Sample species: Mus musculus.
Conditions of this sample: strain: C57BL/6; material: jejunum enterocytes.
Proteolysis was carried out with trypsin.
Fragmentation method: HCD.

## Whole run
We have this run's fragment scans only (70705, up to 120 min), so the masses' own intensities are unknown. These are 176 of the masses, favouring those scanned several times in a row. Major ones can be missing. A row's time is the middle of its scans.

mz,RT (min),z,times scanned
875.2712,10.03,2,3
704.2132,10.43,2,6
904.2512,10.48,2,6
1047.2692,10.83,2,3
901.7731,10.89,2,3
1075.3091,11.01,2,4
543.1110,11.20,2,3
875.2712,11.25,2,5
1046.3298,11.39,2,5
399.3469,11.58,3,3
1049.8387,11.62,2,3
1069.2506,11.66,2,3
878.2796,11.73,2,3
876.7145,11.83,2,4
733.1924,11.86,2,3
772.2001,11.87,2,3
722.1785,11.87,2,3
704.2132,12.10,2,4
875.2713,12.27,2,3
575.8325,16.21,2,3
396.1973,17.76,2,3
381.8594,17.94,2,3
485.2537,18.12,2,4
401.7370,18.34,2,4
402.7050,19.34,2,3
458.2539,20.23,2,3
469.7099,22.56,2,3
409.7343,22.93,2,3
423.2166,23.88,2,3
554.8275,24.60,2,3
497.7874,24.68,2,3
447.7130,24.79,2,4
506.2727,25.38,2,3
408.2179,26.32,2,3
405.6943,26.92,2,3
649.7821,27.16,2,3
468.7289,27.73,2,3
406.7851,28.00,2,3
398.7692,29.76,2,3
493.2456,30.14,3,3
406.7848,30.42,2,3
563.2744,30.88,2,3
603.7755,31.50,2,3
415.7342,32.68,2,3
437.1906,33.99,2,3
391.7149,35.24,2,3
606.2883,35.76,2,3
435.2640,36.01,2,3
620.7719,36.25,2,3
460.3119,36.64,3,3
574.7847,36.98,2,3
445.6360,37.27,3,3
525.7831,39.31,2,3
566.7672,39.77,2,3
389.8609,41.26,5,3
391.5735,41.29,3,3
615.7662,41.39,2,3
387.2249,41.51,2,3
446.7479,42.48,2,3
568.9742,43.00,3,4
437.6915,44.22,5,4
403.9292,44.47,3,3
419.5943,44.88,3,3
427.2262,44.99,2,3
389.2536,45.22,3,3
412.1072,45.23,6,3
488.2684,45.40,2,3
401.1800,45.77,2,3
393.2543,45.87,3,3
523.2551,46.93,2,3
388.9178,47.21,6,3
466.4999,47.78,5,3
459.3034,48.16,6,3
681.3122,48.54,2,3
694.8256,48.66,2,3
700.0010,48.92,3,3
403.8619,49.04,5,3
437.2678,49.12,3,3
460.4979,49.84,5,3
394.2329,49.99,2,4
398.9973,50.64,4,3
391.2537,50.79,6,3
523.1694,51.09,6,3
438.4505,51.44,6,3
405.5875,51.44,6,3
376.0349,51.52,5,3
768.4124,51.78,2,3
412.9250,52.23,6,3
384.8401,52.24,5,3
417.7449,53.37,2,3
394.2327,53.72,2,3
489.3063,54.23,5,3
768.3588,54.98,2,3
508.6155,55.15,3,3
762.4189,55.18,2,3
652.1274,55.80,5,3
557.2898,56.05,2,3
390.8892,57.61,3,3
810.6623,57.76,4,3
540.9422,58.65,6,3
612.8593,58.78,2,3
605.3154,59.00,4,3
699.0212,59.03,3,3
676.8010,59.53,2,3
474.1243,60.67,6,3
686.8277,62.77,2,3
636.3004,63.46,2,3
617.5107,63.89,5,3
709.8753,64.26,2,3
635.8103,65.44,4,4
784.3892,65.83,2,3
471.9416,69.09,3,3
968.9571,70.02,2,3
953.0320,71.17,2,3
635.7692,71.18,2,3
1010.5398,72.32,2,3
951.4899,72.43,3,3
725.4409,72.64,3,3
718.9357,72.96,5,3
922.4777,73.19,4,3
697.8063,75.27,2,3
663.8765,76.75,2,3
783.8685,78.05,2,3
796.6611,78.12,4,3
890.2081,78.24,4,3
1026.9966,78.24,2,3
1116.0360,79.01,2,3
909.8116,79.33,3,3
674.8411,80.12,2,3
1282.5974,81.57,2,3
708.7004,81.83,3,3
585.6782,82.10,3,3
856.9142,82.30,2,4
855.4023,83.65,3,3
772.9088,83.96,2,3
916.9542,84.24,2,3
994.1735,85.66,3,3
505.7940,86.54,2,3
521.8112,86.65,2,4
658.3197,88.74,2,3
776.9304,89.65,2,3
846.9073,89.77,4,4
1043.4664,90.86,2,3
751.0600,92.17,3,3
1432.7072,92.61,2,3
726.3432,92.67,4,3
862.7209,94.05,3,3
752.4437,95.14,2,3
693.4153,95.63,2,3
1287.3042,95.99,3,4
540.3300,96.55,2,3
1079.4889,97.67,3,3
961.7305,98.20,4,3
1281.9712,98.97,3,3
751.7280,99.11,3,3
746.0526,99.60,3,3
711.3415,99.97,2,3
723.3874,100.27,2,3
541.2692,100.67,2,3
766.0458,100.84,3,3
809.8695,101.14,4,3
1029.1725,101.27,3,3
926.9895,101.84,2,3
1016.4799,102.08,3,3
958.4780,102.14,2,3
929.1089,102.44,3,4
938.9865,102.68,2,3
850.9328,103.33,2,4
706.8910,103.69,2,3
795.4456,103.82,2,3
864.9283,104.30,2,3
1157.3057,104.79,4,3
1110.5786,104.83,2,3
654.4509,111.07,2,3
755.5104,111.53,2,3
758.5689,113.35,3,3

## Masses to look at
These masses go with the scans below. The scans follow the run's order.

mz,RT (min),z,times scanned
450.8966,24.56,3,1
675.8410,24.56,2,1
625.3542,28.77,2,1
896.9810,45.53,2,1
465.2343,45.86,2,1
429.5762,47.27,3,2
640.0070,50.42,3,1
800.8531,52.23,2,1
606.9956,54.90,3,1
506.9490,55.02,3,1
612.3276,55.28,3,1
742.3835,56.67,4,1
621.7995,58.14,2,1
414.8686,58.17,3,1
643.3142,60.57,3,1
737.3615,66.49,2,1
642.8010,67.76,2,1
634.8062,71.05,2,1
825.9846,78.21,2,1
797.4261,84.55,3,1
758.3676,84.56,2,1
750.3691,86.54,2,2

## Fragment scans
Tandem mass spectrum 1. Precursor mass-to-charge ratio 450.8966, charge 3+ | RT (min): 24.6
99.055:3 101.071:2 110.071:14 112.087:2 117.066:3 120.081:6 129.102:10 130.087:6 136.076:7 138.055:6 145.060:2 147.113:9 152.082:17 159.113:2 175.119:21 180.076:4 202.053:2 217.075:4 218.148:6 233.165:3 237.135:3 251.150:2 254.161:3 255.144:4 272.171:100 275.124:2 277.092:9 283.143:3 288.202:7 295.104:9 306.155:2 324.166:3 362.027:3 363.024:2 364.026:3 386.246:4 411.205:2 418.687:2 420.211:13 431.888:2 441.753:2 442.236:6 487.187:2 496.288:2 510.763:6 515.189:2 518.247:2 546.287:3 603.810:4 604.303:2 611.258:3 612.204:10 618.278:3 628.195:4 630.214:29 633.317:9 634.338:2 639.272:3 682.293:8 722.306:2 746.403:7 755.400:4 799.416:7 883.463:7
What it could be:
1) GSSVHHLSEELR: 99%
Annotated peaks:
110.071: imm. H
112.087: imm. R-NH3
117.066: a2
145.060: b2
175.119: y1
288.202: y2
306.155: internal SVH-H2O
324.166: internal SVH
431.888: y11 3+
442.236: y7 2+
510.763: y8 2+
546.287: y4
603.810: y10 2+
633.317: y5
746.403: y6
883.463: y7

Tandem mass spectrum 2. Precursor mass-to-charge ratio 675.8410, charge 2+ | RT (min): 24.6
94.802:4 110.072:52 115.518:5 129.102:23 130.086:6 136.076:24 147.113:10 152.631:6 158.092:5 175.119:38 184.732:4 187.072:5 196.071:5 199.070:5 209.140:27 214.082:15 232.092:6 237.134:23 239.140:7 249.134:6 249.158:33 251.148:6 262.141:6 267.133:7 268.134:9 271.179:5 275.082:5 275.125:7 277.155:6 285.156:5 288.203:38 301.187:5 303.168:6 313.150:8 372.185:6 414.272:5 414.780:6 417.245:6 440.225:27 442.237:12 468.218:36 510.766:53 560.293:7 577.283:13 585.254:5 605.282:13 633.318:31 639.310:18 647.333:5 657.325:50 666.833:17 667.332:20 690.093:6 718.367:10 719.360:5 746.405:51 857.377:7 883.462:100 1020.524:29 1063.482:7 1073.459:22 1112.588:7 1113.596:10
The same neutral mass as scan 1, at another charge and at about the same time. The peaks in common include scan 1's y1, y2, y5, y6, y7, y7 2+ and y8 2+.
What it could be:
1) GSSVHHLSEELR: 99%
Annotated peaks:
110.072: imm. H
158.092: y1-NH3
175.119: y1
209.140: internal VH-CO
214.082: b3-H2O
232.092: b3
237.134: internal VH
271.179: y2-NH3
275.125: internal HH
288.203: y2
313.150: b4-H2O
417.245: y3
440.225: a5
442.237: y7 2+
468.218: b5
510.766: y8 2+
560.293: y9 2+
577.283: a6
605.282: b6
633.318: y5
647.333: y11 2+
666.833: p-H2O 2+
667.332: p-NH3 2+
718.367: b7
746.405: y6
883.462: y7
1020.524: y8
1063.482: b10

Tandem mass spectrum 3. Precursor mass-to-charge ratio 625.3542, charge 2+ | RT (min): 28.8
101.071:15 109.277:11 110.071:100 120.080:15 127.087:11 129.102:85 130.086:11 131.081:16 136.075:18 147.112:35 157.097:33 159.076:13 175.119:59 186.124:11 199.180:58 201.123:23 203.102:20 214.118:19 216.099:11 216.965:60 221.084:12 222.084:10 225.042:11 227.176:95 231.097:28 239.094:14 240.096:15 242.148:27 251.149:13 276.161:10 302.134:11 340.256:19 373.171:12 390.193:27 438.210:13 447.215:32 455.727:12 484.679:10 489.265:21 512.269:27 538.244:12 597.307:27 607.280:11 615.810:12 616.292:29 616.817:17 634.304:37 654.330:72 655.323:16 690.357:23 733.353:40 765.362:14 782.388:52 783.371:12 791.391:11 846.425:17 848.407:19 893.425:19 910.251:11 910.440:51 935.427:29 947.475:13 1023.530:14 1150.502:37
What it could be:
1) LLIQQGPSHTR: 99%
Annotated peaks:
101.071: imm. Q
110.071: imm. H
175.119: y1
199.180: a2
227.176: b2
340.256: b3
447.215: y8-NH3 2+
455.727: y8 2+
512.269: y9 2+
597.307: y5
654.330: y6
765.362: y7-NH3
782.388: y7
893.425: y8-NH3
910.440: y8
1023.530: y9

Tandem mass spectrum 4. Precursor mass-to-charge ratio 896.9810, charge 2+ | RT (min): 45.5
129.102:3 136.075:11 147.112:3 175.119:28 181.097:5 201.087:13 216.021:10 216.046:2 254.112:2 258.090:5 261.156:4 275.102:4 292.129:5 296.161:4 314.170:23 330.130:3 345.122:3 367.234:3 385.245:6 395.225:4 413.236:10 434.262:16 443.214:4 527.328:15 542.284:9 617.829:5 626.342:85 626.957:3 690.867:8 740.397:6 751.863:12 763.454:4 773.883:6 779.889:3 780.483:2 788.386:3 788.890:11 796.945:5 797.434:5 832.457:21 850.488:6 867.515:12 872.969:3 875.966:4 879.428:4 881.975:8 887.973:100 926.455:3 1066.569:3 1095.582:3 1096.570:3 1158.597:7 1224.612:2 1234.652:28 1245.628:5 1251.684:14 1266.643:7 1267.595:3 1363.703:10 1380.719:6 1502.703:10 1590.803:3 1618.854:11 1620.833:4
What it could be:
1) EALVEPASESPRPALAR: 99%
Annotated peaks:
175.119: y1
201.087: b2
296.161: b3-H2O
314.170: b3
385.245: a4
395.225: b4-H2O
413.236: b4
434.262: y8 2+
527.328: y5
542.284: b5
617.829: y12-NH3 2+
626.342: y12 2+
690.867: y13 2+
740.397: y14 2+
763.454: y7-NH3
780.483: y7
796.945: y15 2+
832.457: y16 2+
850.488: y8-NH3
867.515: y8
887.973: p-H2O 2+
926.455: b9
1066.569: y10-NH3
1234.652: y12-NH3
1251.684: y12
1266.643: b12
1363.703: b13
1380.719: y13
1618.854: b16

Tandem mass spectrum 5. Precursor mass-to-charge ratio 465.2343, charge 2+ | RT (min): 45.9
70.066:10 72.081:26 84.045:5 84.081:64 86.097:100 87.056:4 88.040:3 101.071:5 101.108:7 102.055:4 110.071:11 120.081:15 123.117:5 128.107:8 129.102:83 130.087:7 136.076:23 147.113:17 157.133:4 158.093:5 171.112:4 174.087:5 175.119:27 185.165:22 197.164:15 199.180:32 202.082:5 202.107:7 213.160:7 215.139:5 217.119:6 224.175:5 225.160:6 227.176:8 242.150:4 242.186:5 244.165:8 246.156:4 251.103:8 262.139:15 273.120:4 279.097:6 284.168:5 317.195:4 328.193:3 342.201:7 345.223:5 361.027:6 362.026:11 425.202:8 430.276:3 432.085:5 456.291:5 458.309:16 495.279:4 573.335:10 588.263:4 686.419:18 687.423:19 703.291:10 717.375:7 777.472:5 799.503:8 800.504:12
What it could be:
1) LLDYYDK: 99%
Annotated peaks:
84.081: imm. K-NH3
86.097: imm. L/I
88.040: imm. D
101.108: imm. K
129.102: y1-H2O
130.087: y1-NH3
136.076: imm. Y
147.113: y1
199.180: a2
227.176: b2
262.139: y2
342.201: b3
425.202: y3
588.263: y4
703.291: y5
Probably co-isolated: KLLDIVAR, 2+, precursor 464.30. Ions: y1 175.119, b2 242.186, y2 246.156, y3 345.223, y4 458.309, y5 573.335, y6 686.419, y7 799.503

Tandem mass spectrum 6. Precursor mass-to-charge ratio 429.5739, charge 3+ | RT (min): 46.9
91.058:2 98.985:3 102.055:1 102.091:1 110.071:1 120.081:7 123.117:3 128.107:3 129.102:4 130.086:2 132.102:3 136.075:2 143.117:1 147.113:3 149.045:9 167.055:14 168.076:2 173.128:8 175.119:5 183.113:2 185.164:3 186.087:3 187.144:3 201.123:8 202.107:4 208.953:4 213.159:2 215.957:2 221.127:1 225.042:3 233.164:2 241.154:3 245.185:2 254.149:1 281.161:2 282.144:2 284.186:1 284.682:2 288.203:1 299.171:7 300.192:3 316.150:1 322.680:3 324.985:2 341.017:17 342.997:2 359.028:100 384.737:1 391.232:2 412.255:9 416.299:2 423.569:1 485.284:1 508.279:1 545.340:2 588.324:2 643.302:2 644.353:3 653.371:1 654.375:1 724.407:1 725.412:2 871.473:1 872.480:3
What it could be:
1) DLREEVEKLR: 90%
Annotated peaks:
102.055: imm. E
175.119: y1
201.123: a2
288.203: y2
391.232: y9 3+
416.299: y3
423.569: p-H2O 3+
545.340: y4
643.302: b5

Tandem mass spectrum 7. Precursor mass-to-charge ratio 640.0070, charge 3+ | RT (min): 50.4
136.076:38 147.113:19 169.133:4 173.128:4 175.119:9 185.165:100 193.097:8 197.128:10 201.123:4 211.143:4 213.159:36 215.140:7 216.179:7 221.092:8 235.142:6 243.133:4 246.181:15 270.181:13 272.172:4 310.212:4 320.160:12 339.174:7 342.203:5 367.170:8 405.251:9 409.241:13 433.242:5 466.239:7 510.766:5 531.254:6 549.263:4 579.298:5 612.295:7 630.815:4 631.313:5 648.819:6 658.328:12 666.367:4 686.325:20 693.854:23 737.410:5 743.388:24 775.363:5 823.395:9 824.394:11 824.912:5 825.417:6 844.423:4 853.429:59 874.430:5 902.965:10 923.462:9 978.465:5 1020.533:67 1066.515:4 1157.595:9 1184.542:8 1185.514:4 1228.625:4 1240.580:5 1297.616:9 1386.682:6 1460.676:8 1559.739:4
What it could be:
1) IVGYVGTAHPGEASGIYVK: 99%
Annotated peaks:
136.076: imm. Y
147.113: y1
185.165: a2
193.097: internal GY-CO
213.159: b2
221.092: internal GY
246.181: y2
270.181: b3
320.160: internal VGY
367.170: internal GTAH
405.251: a4
409.241: y3
433.242: b4
510.766: y10 2+
579.298: y11 2+
693.854: y14 2+
737.410: y7
743.388: y15 2+
824.912: y16 2+
825.417: y16 2+ isotope
844.423: y17-H2O 2+
853.429: y17 2+
902.965: y18 2+
1020.533: y10
1157.595: y11
1228.625: y12
1386.682: y14

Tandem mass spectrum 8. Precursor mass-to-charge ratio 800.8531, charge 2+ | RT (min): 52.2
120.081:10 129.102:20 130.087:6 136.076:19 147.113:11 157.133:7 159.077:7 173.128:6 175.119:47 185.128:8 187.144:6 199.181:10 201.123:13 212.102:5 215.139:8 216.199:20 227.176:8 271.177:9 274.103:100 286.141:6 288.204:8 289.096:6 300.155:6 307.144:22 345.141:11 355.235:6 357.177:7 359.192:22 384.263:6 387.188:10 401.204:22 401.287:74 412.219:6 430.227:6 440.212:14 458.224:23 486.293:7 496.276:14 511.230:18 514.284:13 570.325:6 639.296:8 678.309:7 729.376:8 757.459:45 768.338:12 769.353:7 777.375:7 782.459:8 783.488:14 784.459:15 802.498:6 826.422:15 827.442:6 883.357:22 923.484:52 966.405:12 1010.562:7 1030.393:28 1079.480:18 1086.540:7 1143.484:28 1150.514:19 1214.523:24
What it could be:
1) TGDIALM[+15.9949]DEQGFC[+57.0215]K: 99%
Annotated peaks:
120.081: imm. F
129.102: y1-H2O
130.087: y1-NH3
147.113: y1
159.077: b2
274.103: b3
286.141: internal GDI
300.155: internal DIA
307.144: y2
357.177: internal GDIA
359.192: a4
387.188: b4
430.227: a5
440.212: b5-H2O
458.224: b5
511.230: y4
639.296: y5
768.338: y6
883.357: y7
966.405: y8-CH4SO
1030.393: y8
1079.480: y9-CH4SO
1143.484: y9
1150.514: y10-CH4SO
1214.523: y10

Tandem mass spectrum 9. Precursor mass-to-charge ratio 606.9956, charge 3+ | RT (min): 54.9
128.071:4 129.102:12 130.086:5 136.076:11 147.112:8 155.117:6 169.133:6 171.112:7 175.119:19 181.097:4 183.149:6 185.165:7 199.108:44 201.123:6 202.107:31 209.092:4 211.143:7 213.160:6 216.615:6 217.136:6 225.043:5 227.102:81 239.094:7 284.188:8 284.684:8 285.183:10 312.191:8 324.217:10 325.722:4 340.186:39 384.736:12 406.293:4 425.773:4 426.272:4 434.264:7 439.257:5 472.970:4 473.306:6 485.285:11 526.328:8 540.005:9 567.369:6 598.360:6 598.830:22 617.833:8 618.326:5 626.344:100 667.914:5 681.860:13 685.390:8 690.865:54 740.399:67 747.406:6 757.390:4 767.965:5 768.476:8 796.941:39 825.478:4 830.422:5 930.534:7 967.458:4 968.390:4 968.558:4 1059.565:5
What it could be:
1) [+26.0157]-EALVEPASESPRPALAR: 35%
Annotated peaks:
128.071: a1
175.119: y1
185.165: internal LV-CO
199.108: a2
209.092: b2-H2O
213.160: internal LV
227.102: b2
312.191: a3
340.186: b3
434.264: y8 2+
439.257: b4
617.833: y12-NH3 2+
626.344: y12 2+
681.860: y13-H2O 2+
690.865: y13 2+
740.399: y14 2+
796.941: y15 2+

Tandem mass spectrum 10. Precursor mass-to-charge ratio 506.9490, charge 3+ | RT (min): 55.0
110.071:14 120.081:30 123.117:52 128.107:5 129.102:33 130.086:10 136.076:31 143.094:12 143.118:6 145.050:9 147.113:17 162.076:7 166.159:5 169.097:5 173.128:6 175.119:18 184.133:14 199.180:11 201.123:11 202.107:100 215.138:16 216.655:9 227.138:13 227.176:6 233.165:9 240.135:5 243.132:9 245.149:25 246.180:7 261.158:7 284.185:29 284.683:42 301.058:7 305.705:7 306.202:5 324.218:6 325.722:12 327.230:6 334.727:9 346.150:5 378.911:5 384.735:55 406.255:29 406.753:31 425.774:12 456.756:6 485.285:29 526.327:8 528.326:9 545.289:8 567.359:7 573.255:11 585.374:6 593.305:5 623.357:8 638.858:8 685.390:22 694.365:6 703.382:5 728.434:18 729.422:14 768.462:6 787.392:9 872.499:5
What it could be:
1) IEGTVFHVFDKVK: 90%
Annotated peaks:
110.071: imm. H
120.081: imm. F
129.102: y1-H2O
130.086: y1-NH3
147.113: y1
215.138: a2
243.132: b2
246.180: y2
638.858: y11 2+
694.365: y12-H2O 2+
703.382: y12 2+
872.499: y7

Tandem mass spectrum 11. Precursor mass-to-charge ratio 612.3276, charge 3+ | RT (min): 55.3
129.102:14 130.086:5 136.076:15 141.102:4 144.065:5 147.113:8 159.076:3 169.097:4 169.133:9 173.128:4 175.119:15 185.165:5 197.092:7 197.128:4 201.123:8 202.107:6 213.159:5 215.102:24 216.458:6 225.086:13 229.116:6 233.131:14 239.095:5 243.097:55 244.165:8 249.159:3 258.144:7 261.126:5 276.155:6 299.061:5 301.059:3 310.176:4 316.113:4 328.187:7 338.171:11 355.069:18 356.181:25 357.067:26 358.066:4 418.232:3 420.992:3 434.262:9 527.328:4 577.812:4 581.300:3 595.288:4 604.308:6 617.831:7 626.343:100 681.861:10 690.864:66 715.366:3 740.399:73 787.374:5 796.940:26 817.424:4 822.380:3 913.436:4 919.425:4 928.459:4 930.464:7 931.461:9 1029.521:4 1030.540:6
Compared with scan 4, the neutral mass is about 42.01 Da heavier. Recurring here: scan 4's y1, y5, y8 2+, y12 2+, y13 2+, y14 2+ and y15 2+. Moved by the same mass: scan 4's b2 to 243.097, b3 to 356.181.
What it could be:
1) [+42.0106]-EALVEPASESPRPALAR: 75%
Annotated peaks:
141.102: internal PA-CO
144.065: a1
159.076: internal AS
169.097: internal PA
175.119: y1
185.165: internal LV-CO
201.123: internal VE-CO
213.159: internal LV
215.102: a2
225.086: b2-H2O
229.116: internal VE
243.097: b2
328.187: a3
338.171: b3-H2O
356.181: b3
434.262: y8 2+
527.328: y5
577.812: y11 2+
617.831: y12-NH3 2+
626.343: y12 2+
681.861: y13-H2O 2+
690.864: y13 2+
740.399: y14 2+
796.940: y15 2+

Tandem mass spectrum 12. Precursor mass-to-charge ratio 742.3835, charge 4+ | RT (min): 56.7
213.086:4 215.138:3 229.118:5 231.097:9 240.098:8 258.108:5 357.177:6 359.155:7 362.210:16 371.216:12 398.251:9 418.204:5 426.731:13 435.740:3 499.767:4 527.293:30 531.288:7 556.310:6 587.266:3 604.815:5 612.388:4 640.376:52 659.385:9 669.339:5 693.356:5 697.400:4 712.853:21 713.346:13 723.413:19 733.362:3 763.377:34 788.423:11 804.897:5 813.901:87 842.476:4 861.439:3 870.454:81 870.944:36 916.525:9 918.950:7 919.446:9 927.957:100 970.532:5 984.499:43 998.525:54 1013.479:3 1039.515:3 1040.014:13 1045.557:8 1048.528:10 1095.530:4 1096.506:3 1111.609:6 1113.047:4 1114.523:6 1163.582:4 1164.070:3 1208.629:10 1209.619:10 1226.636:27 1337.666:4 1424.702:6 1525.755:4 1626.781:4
What it could be: none found

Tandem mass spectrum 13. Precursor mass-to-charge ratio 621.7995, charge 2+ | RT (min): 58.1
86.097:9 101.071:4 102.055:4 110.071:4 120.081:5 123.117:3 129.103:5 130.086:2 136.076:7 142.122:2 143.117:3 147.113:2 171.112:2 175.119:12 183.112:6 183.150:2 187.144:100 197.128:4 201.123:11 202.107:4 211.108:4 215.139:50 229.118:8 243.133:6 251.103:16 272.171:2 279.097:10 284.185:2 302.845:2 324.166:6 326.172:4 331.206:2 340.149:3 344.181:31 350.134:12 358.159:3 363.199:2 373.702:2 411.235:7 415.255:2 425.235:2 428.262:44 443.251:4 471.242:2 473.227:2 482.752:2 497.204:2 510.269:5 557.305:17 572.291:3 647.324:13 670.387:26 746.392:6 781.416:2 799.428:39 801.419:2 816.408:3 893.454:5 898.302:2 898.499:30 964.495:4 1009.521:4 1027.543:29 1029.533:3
What it could be:
1) DYAFVHFTSR: 99%
Annotated peaks:
110.071: imm. H
120.081: imm. F
136.076: imm. Y
175.119: y1
251.103: a2
279.097: b2
324.166: y5 2+
350.134: b3
358.159: b6-H2O 2+
363.199: y3
373.702: y6 2+
482.752: y8 2+
497.204: b4
510.269: y4
647.324: y5
746.392: y6
893.454: y7
964.495: y8
Probably co-isolated: TLEVEIEPGVR, 2+, precursor 621.34. Ions: b2 215.139, y3 331.206, b3 344.181, y4 428.262, b4 443.251, y5 557.305, b5 572.291, y6 670.387, y7 799.428, y8 898.499, y9 1027.543

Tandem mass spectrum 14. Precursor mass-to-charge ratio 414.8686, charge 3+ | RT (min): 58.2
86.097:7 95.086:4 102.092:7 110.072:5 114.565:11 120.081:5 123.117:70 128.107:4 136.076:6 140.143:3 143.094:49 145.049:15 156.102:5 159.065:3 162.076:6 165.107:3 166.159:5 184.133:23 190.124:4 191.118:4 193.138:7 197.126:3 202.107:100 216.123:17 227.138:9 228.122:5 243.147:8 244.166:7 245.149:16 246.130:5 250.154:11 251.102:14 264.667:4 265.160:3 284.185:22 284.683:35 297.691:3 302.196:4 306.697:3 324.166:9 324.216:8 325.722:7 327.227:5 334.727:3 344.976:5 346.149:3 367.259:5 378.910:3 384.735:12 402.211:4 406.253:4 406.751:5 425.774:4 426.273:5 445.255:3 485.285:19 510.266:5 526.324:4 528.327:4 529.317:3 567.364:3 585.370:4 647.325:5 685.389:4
The same neutral mass as scan 13, at another charge and at about the same time. The peaks in common include that scan's y4, y5 and y5 2+.
What it could be:
1) DYAFVHFTSR: 60%
Annotated peaks:
110.072: imm. H
120.081: imm. F
136.076: imm. Y
251.102: a2
324.166: y5 2+
510.266: y4
647.325: y5

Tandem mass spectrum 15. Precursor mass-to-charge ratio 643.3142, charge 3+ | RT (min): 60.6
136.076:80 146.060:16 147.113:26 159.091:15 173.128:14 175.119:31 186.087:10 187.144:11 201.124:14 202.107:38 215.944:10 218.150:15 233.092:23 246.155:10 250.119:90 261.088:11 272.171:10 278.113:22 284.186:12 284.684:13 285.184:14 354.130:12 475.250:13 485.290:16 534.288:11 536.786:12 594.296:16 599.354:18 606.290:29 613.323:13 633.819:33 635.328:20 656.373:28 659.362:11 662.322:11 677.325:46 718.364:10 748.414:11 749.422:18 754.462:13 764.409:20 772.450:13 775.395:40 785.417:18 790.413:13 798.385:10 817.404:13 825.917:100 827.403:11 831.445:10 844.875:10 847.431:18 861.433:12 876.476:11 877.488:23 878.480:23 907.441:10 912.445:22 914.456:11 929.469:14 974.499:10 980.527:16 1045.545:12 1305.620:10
What it could be:
1) NYTGDRLNFGLAMEQAK: 99%
Annotated peaks:
136.076: imm. Y
147.113: y1
201.124: y2-NH3
218.150: y2
250.119: a2
261.088: b2-NH3
278.113: b2
475.250: y4
606.290: y5
677.325: y6
775.395: y14 2+
790.413: y7
817.404: y15-NH3 2+
825.917: y15 2+
847.431: y8
907.441: y16 2+
1305.620: b12-NH3

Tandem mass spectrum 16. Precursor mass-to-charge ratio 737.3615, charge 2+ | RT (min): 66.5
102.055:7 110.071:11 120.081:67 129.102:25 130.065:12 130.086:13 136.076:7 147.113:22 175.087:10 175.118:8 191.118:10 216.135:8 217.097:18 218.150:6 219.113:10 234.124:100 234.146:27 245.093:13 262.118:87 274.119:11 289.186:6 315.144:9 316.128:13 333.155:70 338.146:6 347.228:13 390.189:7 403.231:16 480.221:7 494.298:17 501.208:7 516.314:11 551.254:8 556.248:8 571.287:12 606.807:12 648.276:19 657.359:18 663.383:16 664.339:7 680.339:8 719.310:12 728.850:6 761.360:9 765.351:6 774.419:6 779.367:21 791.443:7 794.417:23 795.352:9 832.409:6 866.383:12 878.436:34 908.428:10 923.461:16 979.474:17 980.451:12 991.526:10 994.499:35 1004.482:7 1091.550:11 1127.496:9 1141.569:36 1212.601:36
What it could be:
1) NFAFAEHYFLSK: 99%
Annotated peaks:
102.055: imm. E
110.071: imm. H
120.081: imm. F
129.102: y1-H2O
130.086: y1-NH3
136.076: imm. Y
147.113: y1
191.118: internal FA-CO
216.135: y2-H2O
219.113: internal FA
234.124: a2
234.146: y2
245.093: b2-NH3
262.118: b2
315.144: b3-H2O
316.128: b3-NH3
333.155: b3
338.146: internal AEH
347.228: y3
480.221: b4
494.298: y4
501.208: internal AEHY
551.254: b5
571.287: y9 2+
606.807: y10 2+
657.359: y5
680.339: y11 2+
728.850: p-NH3 2+
794.417: y6
923.461: y7
994.499: y8
1127.496: b9
1141.569: y9
1212.601: y10
Probably co-isolated: LGEHNIDVLEGNEQFINAAK, 3+, precursor 737.71. Ions: y2 218.150, y3 289.186, y4 403.231, y5 516.314, y6 663.383, b6 664.339, b7 779.367, y7 791.443, b8 878.436, y10 1091.550

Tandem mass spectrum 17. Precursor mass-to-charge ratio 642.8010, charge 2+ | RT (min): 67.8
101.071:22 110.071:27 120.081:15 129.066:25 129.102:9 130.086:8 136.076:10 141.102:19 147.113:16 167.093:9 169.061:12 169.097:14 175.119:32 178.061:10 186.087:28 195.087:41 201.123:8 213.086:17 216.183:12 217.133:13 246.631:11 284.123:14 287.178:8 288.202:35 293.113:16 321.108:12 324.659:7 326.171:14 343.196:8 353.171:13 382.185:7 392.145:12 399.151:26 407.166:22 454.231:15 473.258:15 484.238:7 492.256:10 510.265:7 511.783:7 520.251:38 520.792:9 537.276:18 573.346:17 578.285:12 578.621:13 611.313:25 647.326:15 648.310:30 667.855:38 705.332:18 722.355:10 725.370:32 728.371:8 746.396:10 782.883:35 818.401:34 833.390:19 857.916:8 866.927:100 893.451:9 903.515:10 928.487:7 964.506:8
What it could be:
1) [+42.0106]-DYAFVHFTSR: 40%
Annotated peaks:
110.071: imm. H
120.081: imm. F
136.076: imm. Y
175.119: y1
293.113: a2
321.108: b2
392.145: b3
492.256: y4-H2O
510.265: y4
647.326: y5
746.396: y6
964.506: y8

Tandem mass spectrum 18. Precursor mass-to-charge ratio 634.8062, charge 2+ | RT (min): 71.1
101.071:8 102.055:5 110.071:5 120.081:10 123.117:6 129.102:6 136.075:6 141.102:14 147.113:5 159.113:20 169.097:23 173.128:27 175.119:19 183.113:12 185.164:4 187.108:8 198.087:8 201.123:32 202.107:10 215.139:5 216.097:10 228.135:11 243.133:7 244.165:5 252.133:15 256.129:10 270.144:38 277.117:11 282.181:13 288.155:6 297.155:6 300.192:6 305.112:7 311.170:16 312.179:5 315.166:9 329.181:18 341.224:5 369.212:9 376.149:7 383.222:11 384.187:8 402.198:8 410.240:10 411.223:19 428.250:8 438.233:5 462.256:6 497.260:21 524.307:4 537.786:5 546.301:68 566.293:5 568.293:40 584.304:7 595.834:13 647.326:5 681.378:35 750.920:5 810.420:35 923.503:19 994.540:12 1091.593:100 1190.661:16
What it could be: unassigned

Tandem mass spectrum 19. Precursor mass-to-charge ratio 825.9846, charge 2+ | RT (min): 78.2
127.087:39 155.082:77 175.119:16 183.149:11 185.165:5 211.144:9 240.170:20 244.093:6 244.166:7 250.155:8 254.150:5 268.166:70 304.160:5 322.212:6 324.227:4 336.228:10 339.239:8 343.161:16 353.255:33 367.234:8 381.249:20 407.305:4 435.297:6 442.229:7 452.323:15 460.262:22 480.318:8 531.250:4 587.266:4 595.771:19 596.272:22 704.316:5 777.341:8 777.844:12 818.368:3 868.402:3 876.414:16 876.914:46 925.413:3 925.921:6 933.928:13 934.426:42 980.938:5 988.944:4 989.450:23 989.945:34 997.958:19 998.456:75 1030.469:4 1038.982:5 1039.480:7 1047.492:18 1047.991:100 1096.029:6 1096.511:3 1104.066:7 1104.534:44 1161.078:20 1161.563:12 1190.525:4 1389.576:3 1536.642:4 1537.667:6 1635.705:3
What it could be: unknown

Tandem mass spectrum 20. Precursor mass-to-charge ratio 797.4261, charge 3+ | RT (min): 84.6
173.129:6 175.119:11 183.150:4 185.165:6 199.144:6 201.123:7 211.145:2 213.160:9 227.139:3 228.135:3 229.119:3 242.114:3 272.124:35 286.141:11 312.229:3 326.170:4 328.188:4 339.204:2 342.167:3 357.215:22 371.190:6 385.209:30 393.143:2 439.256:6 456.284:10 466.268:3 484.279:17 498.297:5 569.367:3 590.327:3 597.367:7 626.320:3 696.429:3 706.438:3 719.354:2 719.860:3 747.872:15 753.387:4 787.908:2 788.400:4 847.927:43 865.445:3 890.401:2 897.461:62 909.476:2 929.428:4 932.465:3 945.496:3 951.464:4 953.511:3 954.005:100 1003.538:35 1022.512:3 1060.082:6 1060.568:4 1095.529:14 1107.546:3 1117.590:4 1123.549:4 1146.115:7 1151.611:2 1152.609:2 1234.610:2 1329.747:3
What it could be:
1) VGDLVIVVTGWRPGSGYTNIMR: 99%
Annotated peaks:
173.129: internal VT-CO
175.119: y1
185.165: internal LV-CO
199.144: internal VV
201.123: internal VT
213.160: internal LV
228.135: internal NI
229.119: internal DL
242.114: internal PGS
272.124: b3
286.141: internal GDL
312.229: internal VIV
328.188: internal DLV
357.215: a4
385.209: b4
456.284: a5
466.268: b5-H2O
484.279: b5
569.367: a6
597.367: b6
626.320: y11 2+
696.429: b7
719.354: y12 2+
719.860: y12 2+ isotope
747.872: y13 2+
847.927: y15 2+
897.461: y16 2+
945.496: y17-NH3 2+
954.005: y17 2+
1003.538: y18 2+
1060.082: y19 2+
1095.529: y10
1117.590: y20 2+
1146.115: y21 2+
1234.610: y11-NH3

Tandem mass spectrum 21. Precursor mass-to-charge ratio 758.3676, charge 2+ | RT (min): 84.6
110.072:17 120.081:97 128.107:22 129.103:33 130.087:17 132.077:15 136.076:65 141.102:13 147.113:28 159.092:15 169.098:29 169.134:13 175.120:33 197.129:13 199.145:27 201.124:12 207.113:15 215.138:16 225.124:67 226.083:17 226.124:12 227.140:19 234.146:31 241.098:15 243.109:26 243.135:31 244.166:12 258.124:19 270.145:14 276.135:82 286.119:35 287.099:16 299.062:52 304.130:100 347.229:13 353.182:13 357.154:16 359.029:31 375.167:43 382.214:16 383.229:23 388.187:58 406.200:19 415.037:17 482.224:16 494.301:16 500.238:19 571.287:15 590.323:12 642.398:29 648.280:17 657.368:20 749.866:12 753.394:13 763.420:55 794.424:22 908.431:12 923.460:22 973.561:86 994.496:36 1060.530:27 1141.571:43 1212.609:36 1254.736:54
Relative to scan 16, the neutral mass is about 42.01 Da heavier. Shared peaks include scan 16's y4, y5, y6, y7, y8, y9, y9 2+ and y10. Moved by the same mass: scan 16's b2 to 304.130, b3 to 375.167.
What it could be:
1) [+42.0106]-NFAFAEHYFLSK: 60%
Annotated peaks:
110.072: imm. H
120.081: imm. F
129.103: y1-H2O
130.087: y1-NH3
136.076: imm. Y
147.113: y1
201.124: internal LS
234.146: y2
276.135: a2
286.119: b2-H2O
287.099: b2-NH3
304.130: b2
347.229: y3
357.154: b3-H2O
375.167: b3
494.301: y4
571.287: y9 2+
657.368: y5
749.866: p-NH3 2+
794.424: y6
923.460: y7
994.496: y8
1141.571: y9
1212.609: y10

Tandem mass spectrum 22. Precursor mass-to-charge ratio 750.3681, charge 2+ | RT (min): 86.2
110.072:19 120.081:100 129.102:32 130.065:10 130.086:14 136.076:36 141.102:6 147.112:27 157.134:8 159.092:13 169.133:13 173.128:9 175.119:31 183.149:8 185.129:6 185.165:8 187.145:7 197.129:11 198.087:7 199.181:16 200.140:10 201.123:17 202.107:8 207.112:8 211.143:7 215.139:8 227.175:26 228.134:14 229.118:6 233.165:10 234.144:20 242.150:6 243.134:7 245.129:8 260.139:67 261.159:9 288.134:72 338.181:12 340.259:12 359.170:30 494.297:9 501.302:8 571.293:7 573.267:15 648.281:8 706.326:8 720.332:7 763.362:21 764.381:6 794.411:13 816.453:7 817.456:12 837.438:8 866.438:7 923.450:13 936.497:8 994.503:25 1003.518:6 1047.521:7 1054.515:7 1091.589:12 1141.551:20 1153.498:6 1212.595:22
Compared with scan 16, the neutral mass is about 26.01 Da heavier. Shared peaks include that scan's y2, y4, y6, y7, y8, y9, y9 2+ and y10. Moved by the same mass: scan 16's b2 to 288.134, b3 to 359.170, b9 to 1153.498.
What it could be:
1) [+26.0157]-NFAFAEHYFLSK: 80%
Annotated peaks:
110.072: imm. H
120.081: imm. F
129.102: y1-H2O
130.086: y1-NH3
136.076: imm. Y
147.112: y1
173.128: internal LS-CO
201.123: internal LS
233.165: internal FL-CO
234.144: y2
260.139: a2
261.159: internal FL
288.134: b2
359.170: b3
494.297: y4
571.293: y9 2+
706.326: b6
794.411: y6
923.450: y7
994.503: y8
1141.551: y9
1153.498: b9
1212.595: y10

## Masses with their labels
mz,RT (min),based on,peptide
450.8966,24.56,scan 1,GSSVHHLSEELR
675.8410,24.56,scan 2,GSSVHHLSEELR
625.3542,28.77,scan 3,LLIQQGPSHTR
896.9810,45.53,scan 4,EALVEPASESPRPALAR
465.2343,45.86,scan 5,LLDYYDK
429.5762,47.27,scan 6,DLREEVEKLR
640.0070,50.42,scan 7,IVGYVGTAHPGEASGIYVK
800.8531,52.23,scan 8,TGDIALM[+15.9949]DEQGFC[+57.0215]K
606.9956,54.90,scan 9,[+26.0157]-EALVEPASESPRPALAR (only a guess)
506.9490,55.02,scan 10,IEGTVFHVFDKVK
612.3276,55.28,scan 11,[+42.0106]-EALVEPASESPRPALAR (uncertain)
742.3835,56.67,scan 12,not assigned
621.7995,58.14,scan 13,DYAFVHFTSR
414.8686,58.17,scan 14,DYAFVHFTSR (uncertain)
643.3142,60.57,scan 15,NYTGDRLNFGLAMEQAK
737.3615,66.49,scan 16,NFAFAEHYFLSK
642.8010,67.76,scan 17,[+42.0106]-DYAFVHFTSR (only a guess)
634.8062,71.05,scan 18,not assigned
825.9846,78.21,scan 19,not assigned
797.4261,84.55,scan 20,VGDLVIVVTGWRPGSGYTNIMR
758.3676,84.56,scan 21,[+42.0106]-NFAFAEHYFLSK (uncertain)
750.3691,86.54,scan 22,[+26.0157]-NFAFAEHYFLSK (uncertain)